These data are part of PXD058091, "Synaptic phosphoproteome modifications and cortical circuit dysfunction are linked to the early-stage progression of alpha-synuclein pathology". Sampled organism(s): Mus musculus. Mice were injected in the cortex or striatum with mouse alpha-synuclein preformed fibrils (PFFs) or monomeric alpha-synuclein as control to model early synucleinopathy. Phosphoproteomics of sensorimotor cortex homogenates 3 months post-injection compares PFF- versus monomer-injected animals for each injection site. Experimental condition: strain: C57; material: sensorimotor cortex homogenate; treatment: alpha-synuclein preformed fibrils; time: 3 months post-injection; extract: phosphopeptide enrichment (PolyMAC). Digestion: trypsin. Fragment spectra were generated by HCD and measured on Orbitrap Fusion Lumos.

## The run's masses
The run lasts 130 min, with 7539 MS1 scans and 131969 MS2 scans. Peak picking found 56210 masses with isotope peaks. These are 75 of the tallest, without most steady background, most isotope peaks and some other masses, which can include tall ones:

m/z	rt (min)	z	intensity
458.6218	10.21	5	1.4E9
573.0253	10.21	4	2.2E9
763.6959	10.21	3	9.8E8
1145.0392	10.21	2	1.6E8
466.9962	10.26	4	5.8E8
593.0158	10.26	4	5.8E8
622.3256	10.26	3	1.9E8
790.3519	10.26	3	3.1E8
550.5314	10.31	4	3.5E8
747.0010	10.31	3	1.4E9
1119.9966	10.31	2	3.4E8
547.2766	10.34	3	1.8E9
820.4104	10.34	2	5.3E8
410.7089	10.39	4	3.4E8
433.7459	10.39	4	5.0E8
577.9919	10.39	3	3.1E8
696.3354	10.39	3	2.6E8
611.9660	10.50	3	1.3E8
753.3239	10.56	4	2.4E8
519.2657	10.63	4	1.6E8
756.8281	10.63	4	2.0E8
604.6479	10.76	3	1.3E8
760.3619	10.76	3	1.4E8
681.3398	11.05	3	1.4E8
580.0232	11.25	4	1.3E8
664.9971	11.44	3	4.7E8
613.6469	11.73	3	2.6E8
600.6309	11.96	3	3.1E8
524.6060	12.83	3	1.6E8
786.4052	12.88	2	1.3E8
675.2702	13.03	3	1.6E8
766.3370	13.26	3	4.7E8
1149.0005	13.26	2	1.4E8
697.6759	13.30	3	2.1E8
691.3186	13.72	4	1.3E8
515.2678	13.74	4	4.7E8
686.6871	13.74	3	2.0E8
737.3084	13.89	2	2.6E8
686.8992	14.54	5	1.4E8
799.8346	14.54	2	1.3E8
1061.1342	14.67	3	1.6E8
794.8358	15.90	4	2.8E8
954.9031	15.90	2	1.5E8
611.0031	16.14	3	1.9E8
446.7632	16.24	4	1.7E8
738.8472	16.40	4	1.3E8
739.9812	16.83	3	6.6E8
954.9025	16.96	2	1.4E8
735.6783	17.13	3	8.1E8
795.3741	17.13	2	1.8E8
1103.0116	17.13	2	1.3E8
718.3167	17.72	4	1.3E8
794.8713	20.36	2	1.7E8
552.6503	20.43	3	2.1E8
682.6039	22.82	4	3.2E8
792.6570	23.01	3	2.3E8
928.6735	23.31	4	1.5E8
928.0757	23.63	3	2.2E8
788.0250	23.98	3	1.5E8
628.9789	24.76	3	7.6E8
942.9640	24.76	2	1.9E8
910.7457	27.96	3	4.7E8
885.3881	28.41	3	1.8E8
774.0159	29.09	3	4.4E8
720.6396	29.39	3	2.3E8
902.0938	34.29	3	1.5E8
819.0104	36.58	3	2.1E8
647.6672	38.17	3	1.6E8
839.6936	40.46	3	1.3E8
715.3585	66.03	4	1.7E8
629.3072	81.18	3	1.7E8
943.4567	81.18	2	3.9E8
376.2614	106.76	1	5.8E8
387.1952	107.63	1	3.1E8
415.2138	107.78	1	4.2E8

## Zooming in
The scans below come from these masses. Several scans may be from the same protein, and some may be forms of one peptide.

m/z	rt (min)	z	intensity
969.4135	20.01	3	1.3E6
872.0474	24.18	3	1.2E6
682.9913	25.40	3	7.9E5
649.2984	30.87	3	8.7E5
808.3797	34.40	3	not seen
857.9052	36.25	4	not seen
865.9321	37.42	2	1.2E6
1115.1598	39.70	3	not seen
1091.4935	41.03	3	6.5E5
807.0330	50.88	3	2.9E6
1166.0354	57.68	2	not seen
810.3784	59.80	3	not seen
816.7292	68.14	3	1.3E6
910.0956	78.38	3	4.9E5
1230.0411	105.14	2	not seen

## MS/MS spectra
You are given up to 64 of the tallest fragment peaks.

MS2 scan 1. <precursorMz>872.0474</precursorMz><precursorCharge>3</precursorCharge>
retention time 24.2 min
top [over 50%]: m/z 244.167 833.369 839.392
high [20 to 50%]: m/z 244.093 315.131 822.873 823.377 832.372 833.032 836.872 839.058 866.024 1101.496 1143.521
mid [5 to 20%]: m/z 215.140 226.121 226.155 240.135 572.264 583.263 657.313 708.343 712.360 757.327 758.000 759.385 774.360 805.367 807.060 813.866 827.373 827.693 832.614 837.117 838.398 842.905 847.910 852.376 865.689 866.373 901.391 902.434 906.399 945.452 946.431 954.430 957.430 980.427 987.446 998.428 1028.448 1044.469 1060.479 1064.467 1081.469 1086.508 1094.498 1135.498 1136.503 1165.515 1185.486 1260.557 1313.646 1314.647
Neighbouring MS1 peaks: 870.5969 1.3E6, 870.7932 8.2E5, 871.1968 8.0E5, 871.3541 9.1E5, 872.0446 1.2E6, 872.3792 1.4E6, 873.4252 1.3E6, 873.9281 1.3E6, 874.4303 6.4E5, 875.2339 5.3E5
Best match: DQALKDDDAETGLT(+79.97)DGEEKEEPK selected as M+1
Conf.: 98%
Other candidates: nothing close
Peak identities: 226.155 -> y2-H2O; 244.093 -> b2; 244.167 -> y2; 315.131 -> b3; 572.264 -> y10-H3PO4(2+); 657.313 -> y12-H3PO4(2+); 759.385 -> y6; 833.369 -> y22(3+); 839.058 -> prec-H3PO4(3+); 839.392 -> prec-H3PO4(3+) iso1; 866.024 -> prec-NH3(3+); 901.391 -> b8; 945.452 -> y8; 954.430 -> b9-H2O; 980.427 -> y18-H3PO4(2+); 1044.469 -> y19-H3PO4(2+); 1060.479 -> y9; 1136.503 -> b21-H3PO4(2+); 1143.521 -> y10-H3PO4; 1185.486 -> b21(2+); 1313.646 -> y12-H3PO4; 1314.647 -> y12-H3PO4 iso1

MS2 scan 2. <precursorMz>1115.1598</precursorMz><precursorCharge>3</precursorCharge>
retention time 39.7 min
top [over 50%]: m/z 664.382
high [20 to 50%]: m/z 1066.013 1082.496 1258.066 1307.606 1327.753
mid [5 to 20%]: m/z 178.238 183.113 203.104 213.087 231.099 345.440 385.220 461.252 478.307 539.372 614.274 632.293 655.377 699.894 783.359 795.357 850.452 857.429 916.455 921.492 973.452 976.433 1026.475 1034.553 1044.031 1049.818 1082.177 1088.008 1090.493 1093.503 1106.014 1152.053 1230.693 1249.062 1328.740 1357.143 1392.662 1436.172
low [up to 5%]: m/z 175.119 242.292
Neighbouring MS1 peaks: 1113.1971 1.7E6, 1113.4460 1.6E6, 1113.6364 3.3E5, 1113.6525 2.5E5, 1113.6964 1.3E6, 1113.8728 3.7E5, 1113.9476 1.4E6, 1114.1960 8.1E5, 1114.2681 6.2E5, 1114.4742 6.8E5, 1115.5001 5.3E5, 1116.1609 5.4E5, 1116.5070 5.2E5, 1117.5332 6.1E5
Best match: GSETSAVVT(+79.97)EEDDDDEDAAPPVIAPRPDHTK
Conf.: 90%
Other candidates: nothing close
Peak identities: 203.104 -> int(ET-CO); 213.087 -> int(PD); 231.099 -> int(ET); 385.220 -> y3; 461.252 -> y8(2+); 478.307 -> int(PPVIA); 614.274 -> b7-H2O; 632.293 -> b7; 655.377 -> y12-H2O(2+); 664.382 -> y12(2+); 699.894 -> y13(2+); 850.452 -> y7; 921.492 -> y8; 1082.496 -> prec-H3PO4(3+); 1230.693 -> y11; 1258.066 -> y23-H3PO4(2+); 1307.606 -> y24-H3PO4(2+); 1327.753 -> y12; 1357.143 -> y25-H3PO4(2+); 1392.662 -> y26-H3PO4(2+); 1436.172 -> y27-H3PO4(2+)

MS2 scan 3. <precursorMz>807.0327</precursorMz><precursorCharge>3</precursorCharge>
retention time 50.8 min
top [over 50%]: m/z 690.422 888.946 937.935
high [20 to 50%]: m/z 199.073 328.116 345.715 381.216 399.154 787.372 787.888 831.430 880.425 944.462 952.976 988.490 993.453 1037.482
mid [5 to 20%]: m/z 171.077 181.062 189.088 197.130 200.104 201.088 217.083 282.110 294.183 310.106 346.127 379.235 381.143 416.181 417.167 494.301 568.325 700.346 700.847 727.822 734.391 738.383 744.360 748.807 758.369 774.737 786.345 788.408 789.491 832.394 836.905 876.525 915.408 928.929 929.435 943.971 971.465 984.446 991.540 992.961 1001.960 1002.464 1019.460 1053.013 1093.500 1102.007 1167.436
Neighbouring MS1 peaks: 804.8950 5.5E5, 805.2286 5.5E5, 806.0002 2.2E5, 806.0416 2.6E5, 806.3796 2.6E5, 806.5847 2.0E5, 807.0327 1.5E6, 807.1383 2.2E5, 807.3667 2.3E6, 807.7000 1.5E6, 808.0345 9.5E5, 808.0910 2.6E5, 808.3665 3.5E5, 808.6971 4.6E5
Best match: ESEAQDSVS(+79.97)RGSDDSVPVISFK
Conf.: 50%
Other candidates: ESEAQDSVSRGS(+79.97)DDSVPVISFK [45%]
Peak identities for the first candidate: 189.088 -> a2; 197.130 -> int(VP); 199.073 -> b2-H2O; 200.104 -> int(AQ); 201.088 -> int(EA); 217.083 -> b2; 294.183 -> y2; 328.116 -> b3-H2O; 345.715 -> y6(2+); 346.127 -> b3; 381.216 -> y3; 399.154 -> b4-H2O; 416.181 -> int(SEAQ); 417.167 -> b4; 494.301 -> y4; 690.422 -> y6; 738.383 -> y14-H3PO4(2+); 787.372 -> y14(2+); 789.491 -> y7; 831.430 -> y16-H3PO4(2+); 836.905 -> y15(2+); 876.525 -> y8; 880.425 -> y16(2+); 888.946 -> y17-H3PO4(2+); 928.929 -> y17-H2O(2+); 929.435 -> y17-H2O(2+) iso1; 937.935 -> y17(2+); 952.976 -> y18-H3PO4(2+); 988.490 -> y19-H3PO4(2+); 992.961 -> y18-H2O(2+); 993.453 -> y18-NH3(2+); 1001.960 -> y18(2+); 1002.464 -> y18(2+) iso1; 1037.482 -> y19(2+); 1053.013 -> y20-H3PO4(2+); 1093.500 -> y20-NH3(2+); 1102.007 -> y20(2+)

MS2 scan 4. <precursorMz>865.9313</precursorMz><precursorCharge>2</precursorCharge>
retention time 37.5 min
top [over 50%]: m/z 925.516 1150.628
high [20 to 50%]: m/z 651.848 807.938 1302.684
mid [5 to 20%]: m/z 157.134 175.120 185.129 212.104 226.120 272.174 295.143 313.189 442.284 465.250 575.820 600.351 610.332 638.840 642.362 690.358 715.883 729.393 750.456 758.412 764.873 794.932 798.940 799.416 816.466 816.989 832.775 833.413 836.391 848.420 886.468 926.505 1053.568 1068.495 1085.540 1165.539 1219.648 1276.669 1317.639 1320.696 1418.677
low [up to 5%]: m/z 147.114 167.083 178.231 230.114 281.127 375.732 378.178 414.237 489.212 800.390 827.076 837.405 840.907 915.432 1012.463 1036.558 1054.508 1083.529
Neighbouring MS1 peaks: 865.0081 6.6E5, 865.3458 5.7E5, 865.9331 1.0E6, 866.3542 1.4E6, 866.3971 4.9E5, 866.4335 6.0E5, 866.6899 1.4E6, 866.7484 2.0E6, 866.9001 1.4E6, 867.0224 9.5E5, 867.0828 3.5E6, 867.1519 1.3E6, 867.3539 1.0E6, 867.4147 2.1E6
Best match: ALQTS(+79.97)PQPVEGTGLPR
Conf.: 99%
Other candidates: nothing close
Peak identities: 157.134 -> a2; 175.120 -> y1; 185.129 -> b2; 212.104 -> int(QT-H2O); 226.120 -> int(PQ); 230.114 -> int(QT); 272.174 -> y2; 313.189 -> b3; 414.237 -> b4; 442.284 -> y4; 575.820 -> y11(2+); 600.351 -> y6; 610.332 -> y12-H3PO4(2+); 729.393 -> y7; 764.873 -> y14-H2O(2+); 925.516 -> y9; 1036.558 -> y10-NH3; 1053.568 -> y10; 1150.628 -> y11; 1219.648 -> y12-H3PO4; 1317.639 -> y12; 1320.696 -> y13-H3PO4; 1418.677 -> y13

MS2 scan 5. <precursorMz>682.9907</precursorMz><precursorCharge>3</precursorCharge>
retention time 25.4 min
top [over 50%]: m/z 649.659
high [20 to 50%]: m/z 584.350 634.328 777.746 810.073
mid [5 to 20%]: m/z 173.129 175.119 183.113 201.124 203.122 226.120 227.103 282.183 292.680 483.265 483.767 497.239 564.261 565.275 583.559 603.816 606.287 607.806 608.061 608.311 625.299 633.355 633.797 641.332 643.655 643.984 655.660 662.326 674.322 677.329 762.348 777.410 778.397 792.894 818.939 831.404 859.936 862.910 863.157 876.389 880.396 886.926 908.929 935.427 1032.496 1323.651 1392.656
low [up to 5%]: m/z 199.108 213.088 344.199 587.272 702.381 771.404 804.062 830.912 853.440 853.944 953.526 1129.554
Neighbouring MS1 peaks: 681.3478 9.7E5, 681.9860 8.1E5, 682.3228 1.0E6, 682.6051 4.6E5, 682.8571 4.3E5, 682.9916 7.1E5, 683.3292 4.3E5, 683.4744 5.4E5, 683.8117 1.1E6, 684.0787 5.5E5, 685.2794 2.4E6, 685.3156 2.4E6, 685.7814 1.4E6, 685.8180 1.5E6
Best match: VMPTKS(+79.97)PPPPGGGSLGMNSR
Conf.: 80%
Other candidates: VMPT(+79.97)KSPPPPGGGSLGMNSR [10%]
Peak identities for the first candidate: 175.119 -> y1; 203.122 -> a2; 564.261 -> y5; 565.275 -> y12(2+); 606.287 -> y18(3+); 662.326 -> y14(2+); 677.329 -> y6; 762.348 -> b16-NH3(2+); 859.936 -> y18-H3PO4(2+); 908.929 -> y18(2+); 935.427 -> y10; 1032.496 -> y11; 1129.554 -> y12; 1323.651 -> y14; 1392.656 -> y15-H3PO4

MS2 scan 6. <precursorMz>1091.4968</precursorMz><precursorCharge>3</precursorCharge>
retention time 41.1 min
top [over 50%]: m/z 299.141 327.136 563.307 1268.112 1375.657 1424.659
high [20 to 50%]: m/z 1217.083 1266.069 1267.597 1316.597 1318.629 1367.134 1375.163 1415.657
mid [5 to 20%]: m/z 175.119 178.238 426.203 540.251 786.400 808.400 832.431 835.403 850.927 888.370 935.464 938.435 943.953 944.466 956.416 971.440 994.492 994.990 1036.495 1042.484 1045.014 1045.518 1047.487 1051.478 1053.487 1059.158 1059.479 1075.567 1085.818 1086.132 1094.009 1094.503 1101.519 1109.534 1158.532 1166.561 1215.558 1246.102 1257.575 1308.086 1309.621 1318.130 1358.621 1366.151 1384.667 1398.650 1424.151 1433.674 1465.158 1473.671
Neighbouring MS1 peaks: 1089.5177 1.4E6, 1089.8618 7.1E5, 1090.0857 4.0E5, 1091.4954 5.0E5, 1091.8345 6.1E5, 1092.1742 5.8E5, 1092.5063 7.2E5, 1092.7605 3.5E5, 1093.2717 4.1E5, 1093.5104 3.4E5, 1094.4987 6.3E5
Best match: YYVNTTTNETTWERPSSS(+79.97)PGISASPGPHR
Conf.: 40%
Other candidates: YYVNTTTNETTWERPSSSPGISAS(+79.97)PGPHR [25%]; YYVNTTTNETTWERPSS(+79.97)SPGISASPGPHR [15%]; YYVNTTTNETTWERPS(+79.97)SSPGISASPGPHR [15%]
Peak identities for the first candidate: 175.119 -> y1; 299.141 -> a2; 327.136 -> b2; 426.203 -> b3; 540.251 -> b4; 563.307 -> y5; 786.400 -> y16-H3PO4(2+); 808.400 -> y8; 835.403 -> y16(2+); 850.927 -> y17-H3PO4(2+); 943.953 -> y18-H3PO4(2+); 994.492 -> y19-H3PO4(2+); 994.990 -> y19-H3PO4(2+) iso1; 1045.014 -> y20-H3PO4(2+); 1045.518 -> y20-H3PO4(2+) iso1; 1075.567 -> y11; 1085.818 -> prec-NH3(3+); 1094.009 -> y20(2+); 1094.503 -> y20(2+) iso1; 1109.534 -> y21-H3PO4(2+); 1158.532 -> y21(2+); 1166.561 -> y22-H3PO4(2+); 1215.558 -> y22(2+); 1217.083 -> y23-H3PO4(2+); 1257.575 -> y23-NH3(2+); 1266.069 -> y23(2+); 1267.597 -> y24-H3PO4(2+); 1308.086 -> y24-NH3(2+); 1316.597 -> y24(2+); 1318.130 -> y25-H3PO4(2+); 1318.629 -> y14-H3PO4; 1358.621 -> y25-NH3(2+); 1367.134 -> y25(2+); 1375.163 -> y26-H3PO4(2+); 1375.657 -> y26-H3PO4(2+) iso1; 1424.151 -> y26(2+); 1424.659 -> y27-H3PO4(2+); 1465.158 -> y27-NH3(2+); 1473.671 -> y27(2+)

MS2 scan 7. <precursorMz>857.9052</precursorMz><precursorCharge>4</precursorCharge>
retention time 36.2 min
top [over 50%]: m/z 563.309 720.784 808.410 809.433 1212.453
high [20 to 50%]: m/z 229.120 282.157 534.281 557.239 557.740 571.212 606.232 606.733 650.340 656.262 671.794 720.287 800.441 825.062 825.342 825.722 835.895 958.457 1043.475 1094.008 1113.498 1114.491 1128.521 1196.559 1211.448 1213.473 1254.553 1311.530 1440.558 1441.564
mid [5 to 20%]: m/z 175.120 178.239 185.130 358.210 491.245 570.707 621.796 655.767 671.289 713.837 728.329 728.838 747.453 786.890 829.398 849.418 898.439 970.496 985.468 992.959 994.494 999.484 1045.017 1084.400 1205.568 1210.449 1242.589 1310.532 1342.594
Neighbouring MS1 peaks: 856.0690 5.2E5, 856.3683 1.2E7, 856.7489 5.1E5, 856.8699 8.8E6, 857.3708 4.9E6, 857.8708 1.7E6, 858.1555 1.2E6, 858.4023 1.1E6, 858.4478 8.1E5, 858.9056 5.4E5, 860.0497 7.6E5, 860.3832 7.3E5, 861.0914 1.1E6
Best match: RYYVNTTTNETTWERPSS(+79.97)SPGISASPGPHR
Conf.: 50%
Other candidates: RYYVNTTTNETTWERPS(+79.97)SSPGISASPGPHR [30%]; RYYVNTTTNETTWERPSSS(+79.97)PGISASPGPHR [5%]
Peak identities for the first candidate: 175.120 -> y1; 282.157 -> y5(2+); 491.245 -> b8-H2O(2+); 563.309 -> y5; 621.796 -> b10(2+); 650.340 -> y6; 713.837 -> b12-H2O(2+); 808.410 -> y8; 898.439 -> b7; 958.457 -> b15(2+); 992.959 -> y18(2+); 994.494 -> y19-H3PO4(2+); 999.484 -> b8; 1043.475 -> y19(2+); 1045.017 -> y20-H3PO4(2+); 1094.008 -> y20(2+); 1128.521 -> b19-H3PO4(2+); 1205.568 -> b21-H3PO4(2+); 1242.589 -> b10; 1254.553 -> b21(2+)

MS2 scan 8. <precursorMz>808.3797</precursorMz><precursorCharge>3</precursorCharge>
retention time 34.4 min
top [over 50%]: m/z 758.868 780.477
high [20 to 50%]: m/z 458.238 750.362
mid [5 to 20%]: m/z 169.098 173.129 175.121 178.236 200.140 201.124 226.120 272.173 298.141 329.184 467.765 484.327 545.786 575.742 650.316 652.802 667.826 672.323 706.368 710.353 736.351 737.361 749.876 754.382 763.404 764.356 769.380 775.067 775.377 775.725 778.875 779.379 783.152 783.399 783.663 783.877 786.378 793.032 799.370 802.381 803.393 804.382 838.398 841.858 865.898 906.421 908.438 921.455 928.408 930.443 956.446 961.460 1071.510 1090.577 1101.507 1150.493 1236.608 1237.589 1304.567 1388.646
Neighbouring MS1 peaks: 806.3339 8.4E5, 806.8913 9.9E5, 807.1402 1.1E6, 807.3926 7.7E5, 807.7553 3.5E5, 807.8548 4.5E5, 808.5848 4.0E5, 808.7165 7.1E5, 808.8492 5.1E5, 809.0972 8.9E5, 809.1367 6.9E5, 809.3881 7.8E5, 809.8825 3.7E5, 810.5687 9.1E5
Best match: RKPS(+79.97)VPDTASPADDSFVDPGER
Conf.: 55%
Other candidates: RKPSVPDT(+79.97)ASPADDSFVDPGER [15%]; RKPSVPDTAS(+79.97)PADDSFVDPGER [5%]
Peak identities for the first candidate: 175.121 -> y1; 458.238 -> y4; 467.765 -> b9-H3PO4(2+); 652.802 -> y12(2+); 672.323 -> y6; 710.353 -> b14-H3PO4(2+); 775.725 -> prec-H3PO4(3+); 802.381 -> y7-NH3; 906.421 -> y8; 961.460 -> b8; 1101.507 -> b10-H2O; 1304.567 -> y12

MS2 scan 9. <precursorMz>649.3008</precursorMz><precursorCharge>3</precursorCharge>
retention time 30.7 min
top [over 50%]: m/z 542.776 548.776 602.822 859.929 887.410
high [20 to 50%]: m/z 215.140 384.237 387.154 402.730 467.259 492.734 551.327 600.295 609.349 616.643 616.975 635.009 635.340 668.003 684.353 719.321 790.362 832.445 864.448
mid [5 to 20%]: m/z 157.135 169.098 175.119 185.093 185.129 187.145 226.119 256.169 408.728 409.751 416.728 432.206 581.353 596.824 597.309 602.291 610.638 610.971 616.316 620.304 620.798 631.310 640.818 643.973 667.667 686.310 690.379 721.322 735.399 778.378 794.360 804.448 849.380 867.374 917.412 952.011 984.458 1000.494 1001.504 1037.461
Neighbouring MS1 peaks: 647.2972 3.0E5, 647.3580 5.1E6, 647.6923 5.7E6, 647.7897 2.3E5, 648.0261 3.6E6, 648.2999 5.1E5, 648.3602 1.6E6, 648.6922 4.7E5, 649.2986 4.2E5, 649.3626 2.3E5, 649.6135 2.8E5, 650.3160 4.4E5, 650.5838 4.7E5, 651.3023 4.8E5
Best match: RVQPQWS(+79.97)PPAGTEPC(+57.02)R
Conf.: 99%
Other candidates: nothing close
Peak identities: 175.119 -> y1; 226.119 -> int(PAG); 384.237 -> b3; 432.206 -> y3; 492.734 -> y9(2+); 581.353 -> a5; 609.349 -> b5; 616.643 -> prec-H3PO4(3+); 616.975 -> prec-H3PO4(3+) iso1; 719.321 -> y6; 790.362 -> y7; 864.448 -> b7-H3PO4; 887.410 -> y8; 984.458 -> y9

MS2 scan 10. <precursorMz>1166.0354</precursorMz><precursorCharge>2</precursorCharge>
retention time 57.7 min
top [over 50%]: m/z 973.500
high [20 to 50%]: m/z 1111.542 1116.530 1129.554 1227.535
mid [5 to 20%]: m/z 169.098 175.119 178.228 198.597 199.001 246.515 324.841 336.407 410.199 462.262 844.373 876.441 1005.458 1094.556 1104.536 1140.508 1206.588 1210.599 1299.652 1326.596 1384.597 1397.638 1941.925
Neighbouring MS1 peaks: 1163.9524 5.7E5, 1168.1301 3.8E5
Best match: VFSGGEDLEAVSS(+79.97)PPTSESLSR
Conf.: 90%
Other candidates: nothing close
Peak identities: 175.119 -> y1; 462.262 -> y4; 876.441 -> y8; 973.500 -> y9; 1005.458 -> b10; 1104.536 -> b11; 1129.554 -> y11-H3PO4; 1140.508 -> y10; 1227.535 -> y11; 1299.652 -> y13-H3PO4; 1326.596 -> y12; 1397.638 -> y13

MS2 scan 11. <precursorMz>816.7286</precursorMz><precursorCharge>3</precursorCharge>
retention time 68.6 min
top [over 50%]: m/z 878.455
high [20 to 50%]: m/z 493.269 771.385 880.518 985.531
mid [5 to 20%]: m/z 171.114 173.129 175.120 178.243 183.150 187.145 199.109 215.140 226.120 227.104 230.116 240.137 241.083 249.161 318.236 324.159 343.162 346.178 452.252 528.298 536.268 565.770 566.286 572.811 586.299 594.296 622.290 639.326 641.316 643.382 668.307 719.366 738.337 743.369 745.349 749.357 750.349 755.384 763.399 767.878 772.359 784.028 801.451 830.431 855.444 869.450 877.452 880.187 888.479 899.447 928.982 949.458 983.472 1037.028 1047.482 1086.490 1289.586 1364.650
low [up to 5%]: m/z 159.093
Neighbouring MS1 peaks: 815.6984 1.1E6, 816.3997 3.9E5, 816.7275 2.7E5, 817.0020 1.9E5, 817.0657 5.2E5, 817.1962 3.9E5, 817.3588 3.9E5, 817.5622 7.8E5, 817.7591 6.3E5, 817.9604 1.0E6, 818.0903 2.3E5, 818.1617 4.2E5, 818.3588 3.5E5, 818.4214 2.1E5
Best match: YLS(+79.97)FTPPEKDGFPSGTPALNTK selected as M+1
Conf.: 90%
Other candidates: nothing close
Peak identities: 171.114 -> int(TP-CO); 199.109 -> int(TP); 227.104 -> int(PE); 249.161 -> a2; 324.159 -> int(PPE); 343.162 -> int(PSGT); 346.178 -> b3-H3PO4; 452.252 -> int(PPEK); 493.269 -> y10(2+); 586.299 -> y12-H2O(2+); 594.296 -> b5-H3PO4; 643.382 -> y6; 801.451 -> y8; 869.450 -> y17-H2O(2+); 878.455 -> y17(2+); 888.479 -> y9; 928.982 -> y18(2+); 985.531 -> y10; 1037.028 -> y20-H3PO4(2+); 1364.650 -> b12-H3PO4

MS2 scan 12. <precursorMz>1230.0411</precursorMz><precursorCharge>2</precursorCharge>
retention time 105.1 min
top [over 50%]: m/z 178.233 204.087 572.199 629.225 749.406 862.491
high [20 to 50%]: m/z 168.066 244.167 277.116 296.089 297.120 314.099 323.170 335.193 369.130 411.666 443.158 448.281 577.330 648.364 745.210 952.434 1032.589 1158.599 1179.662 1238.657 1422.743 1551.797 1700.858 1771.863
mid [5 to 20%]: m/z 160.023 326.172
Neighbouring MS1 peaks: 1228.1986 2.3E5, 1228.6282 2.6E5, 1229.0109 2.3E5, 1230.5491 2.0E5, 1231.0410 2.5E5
Best match: (+42.01)-S(+79.97)SDFEGYEQDFAVLTAEITSK
Conf.: 60%
Other candidates: (+42.01)-SS(+79.97)DFEGYEQDFAVLTAEITSK [40%]
Peak identities for the first candidate: 314.099 -> b3-H3PO4; 335.193 -> y3; 448.281 -> y4; 577.330 -> y5; 648.364 -> y6; 745.210 -> b6; 749.406 -> y7; 862.491 -> y8; 1032.589 -> y10; 1179.662 -> y11; 1422.743 -> y13; 1551.797 -> y14; 1771.863 -> y16

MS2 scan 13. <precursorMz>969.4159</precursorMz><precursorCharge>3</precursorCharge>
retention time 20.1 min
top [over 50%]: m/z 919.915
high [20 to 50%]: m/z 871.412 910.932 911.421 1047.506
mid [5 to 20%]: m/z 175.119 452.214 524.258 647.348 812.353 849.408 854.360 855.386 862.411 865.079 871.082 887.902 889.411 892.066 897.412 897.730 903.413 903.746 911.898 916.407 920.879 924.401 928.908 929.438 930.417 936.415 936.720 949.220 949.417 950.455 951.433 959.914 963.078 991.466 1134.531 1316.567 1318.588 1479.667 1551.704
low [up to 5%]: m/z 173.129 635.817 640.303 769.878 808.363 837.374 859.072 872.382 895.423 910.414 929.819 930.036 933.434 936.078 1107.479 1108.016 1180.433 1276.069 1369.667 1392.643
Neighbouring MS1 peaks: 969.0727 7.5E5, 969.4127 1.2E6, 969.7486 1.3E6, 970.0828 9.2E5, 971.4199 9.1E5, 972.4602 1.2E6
Best match: QQNSGRMS(+79.97)PMGTASGSNSPTSDSASVQR selected as M+1
Conf.: 65%
Other candidates: QQNS(+79.97)GRMSPMGTASGSNSPTSDSASVQR selected as M+1 [10%]; QQNSGRMSPMGT(+79.97)ASGSNSPTSDSASVQR selected as M+1 [5%]
Peak identities for the first candidate: 175.119 -> y1; 524.258 -> y10(2+); 647.348 -> y6; 849.408 -> y8; 911.898 -> y19-NH3(2+); 933.434 -> y9-NH3; 936.415 -> prec-H3PO4(3+); 950.455 -> y9; 963.078 -> prec-H2O(3+); 1047.506 -> y10; 1134.531 -> y11; 1180.433 -> b10-NH3; 1276.069 -> y26-H3PO4(2+); 1318.588 -> y13-NH3; 1392.643 -> y14; 1479.667 -> y15

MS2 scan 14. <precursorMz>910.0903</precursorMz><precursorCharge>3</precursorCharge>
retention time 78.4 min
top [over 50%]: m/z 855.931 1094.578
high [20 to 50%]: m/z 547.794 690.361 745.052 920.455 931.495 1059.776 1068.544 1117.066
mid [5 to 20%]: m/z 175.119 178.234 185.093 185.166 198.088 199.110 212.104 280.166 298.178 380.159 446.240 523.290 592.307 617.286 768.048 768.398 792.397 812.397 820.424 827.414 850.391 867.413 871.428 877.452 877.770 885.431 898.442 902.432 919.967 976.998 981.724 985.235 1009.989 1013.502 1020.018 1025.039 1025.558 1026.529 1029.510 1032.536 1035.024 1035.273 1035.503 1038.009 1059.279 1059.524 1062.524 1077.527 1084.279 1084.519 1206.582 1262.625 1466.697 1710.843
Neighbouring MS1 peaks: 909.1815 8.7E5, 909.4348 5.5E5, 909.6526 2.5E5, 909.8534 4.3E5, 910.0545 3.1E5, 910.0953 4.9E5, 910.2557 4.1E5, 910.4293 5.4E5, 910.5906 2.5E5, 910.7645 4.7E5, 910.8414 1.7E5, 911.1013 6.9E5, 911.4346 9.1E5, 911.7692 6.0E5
Best match: EAQS(+79.97)PPSLQPSMAMVPGLHPFPSSR
Conf.: 90%
Other candidates: nothing close
Peak identities: 175.119 -> y1; 185.093 -> int(PS); 280.166 -> int(PSL-H2O); 298.178 -> int(PSL); 446.240 -> y4; 523.290 -> int(PPSLQ); 547.794 -> y10(2+); 690.361 -> y6; 792.397 -> b8-H3PO4; 827.414 -> y7; 855.931 -> y16(2+); 919.967 -> y17(2+); 920.455 -> b9-H3PO4; 1020.018 -> y19(2+); 1059.524 -> y20-H2O(2+); 1068.544 -> y20(2+); 1094.578 -> y10; 1117.066 -> y21(2+); 1710.843 -> y16

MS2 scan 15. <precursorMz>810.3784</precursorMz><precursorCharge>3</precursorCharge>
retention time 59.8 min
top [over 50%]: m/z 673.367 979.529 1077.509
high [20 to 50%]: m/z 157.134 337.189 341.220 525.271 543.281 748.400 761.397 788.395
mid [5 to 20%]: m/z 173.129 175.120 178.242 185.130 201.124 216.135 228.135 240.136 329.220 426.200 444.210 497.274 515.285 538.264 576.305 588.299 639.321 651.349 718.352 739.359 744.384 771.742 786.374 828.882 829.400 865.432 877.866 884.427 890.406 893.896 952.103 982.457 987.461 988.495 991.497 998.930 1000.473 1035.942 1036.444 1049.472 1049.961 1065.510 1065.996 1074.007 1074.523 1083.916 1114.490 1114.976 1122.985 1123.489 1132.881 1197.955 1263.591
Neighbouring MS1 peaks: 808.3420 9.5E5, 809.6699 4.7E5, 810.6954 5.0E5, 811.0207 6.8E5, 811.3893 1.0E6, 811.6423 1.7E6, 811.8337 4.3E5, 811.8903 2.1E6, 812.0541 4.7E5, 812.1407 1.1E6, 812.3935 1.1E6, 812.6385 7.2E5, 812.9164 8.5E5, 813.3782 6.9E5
Best match: ALFTLEDGDS(+79.97)PSQSLDPGESKR
Conf.: 70%
Other candidates: ALFTLEDGDSPS(+79.97)QSLDPGESKR [15%]
Peak identities for the first candidate: 157.134 -> a2; 175.120 -> y1; 185.130 -> b2; 337.189 -> y6(2+); 444.210 -> int(QSLD); 576.305 -> y5; 673.367 -> y6; 788.395 -> y7; 828.882 -> y16-H3PO4(2+); 829.400 -> b8-H2O; 877.866 -> y16(2+); 988.495 -> y9; 998.930 -> y18(2+); 1000.473 -> y19-H3PO4(2+); 1049.472 -> y19(2+); 1074.007 -> y20-H3PO4(2+); 1114.490 -> y20-NH3(2+); 1122.985 -> y20(2+); 1123.489 -> y20(2+) iso1

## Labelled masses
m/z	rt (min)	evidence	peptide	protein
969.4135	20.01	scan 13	QQNSGRMS(+79.97)PMGTASGSNSPTSDSASVQR selected as M+1 (site uncertain)	Zfand5
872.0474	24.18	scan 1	DQALKDDDAETGLT(+79.97)DGEEKEEPK selected as M+1	Syt1
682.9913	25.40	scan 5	VMPTKS(+79.97)PPPPGGGSLGMNSR (site uncertain)	Mef2a (or a close relative)
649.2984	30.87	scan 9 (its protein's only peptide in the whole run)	RVQPQWS(+79.97)PPAGTEPC(+57.02)R	Cars1 (rests on one peptide)
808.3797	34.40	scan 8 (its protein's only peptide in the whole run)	RKPS(+79.97)VPDTASPADDSFVDPGER (uncertain)	Nck1, if the peptide is right (rests on one peptide)
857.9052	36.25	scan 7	RYYVNTTTNETTWERPSS(+79.97)SPGISASPGPHR (site uncertain)	Gas7
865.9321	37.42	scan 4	ALQTS(+79.97)PQPVEGTGLPR	Ppip5k1
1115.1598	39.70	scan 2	GSETSAVVT(+79.97)EEDDDDEDAAPPVIAPRPDHTK	Pak2
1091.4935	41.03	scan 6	YYVNTTTNETTWERPSSS(+79.97)PGISASPGPHR (site uncertain)	Gas7
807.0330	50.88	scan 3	ESEAQDSVS(+79.97)RGSDDSVPVISFK (site uncertain)	Rps6kc1
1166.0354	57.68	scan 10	VFSGGEDLEAVSS(+79.97)PPTSESLSR	Rps6kc1
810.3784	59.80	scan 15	ALFTLEDGDS(+79.97)PSQSLDPGESKR (site uncertain)	Rps6kc1
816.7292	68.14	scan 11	YLS(+79.97)FTPPEKDGFPSGTPALNTK selected as M+1	Pak2
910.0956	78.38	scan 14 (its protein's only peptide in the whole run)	EAQS(+79.97)PPSLQPSMAMVPGLHPFPSSR	Wnk3 (rests on one peptide)
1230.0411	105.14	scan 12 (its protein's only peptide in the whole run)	(+42.01)-S(+79.97)SDFEGYEQDFAVLTAEITSK (site uncertain)	Vti1a (rests on one peptide)

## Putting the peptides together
- Scans 2 and 11: 2 peptides of Serine/threonine-protein kinase PAK 2 (Pak2, Q8CIN4). These scans cover residues 139-191 of its 524 residues.
- Scans 3, 10 and 15: 3 peptides of Ribosomal protein S6 kinase delta-1 (Rps6kc1, Q8BLK9). These scans cover residues 565-586 and 625-668 of its 1056 residues.
- Scans 6 and 7: 2 peptides of Growth arrest-specific protein 7 (Gas7, F6QB26). These scans cover residues 93-122 of its 476 residues.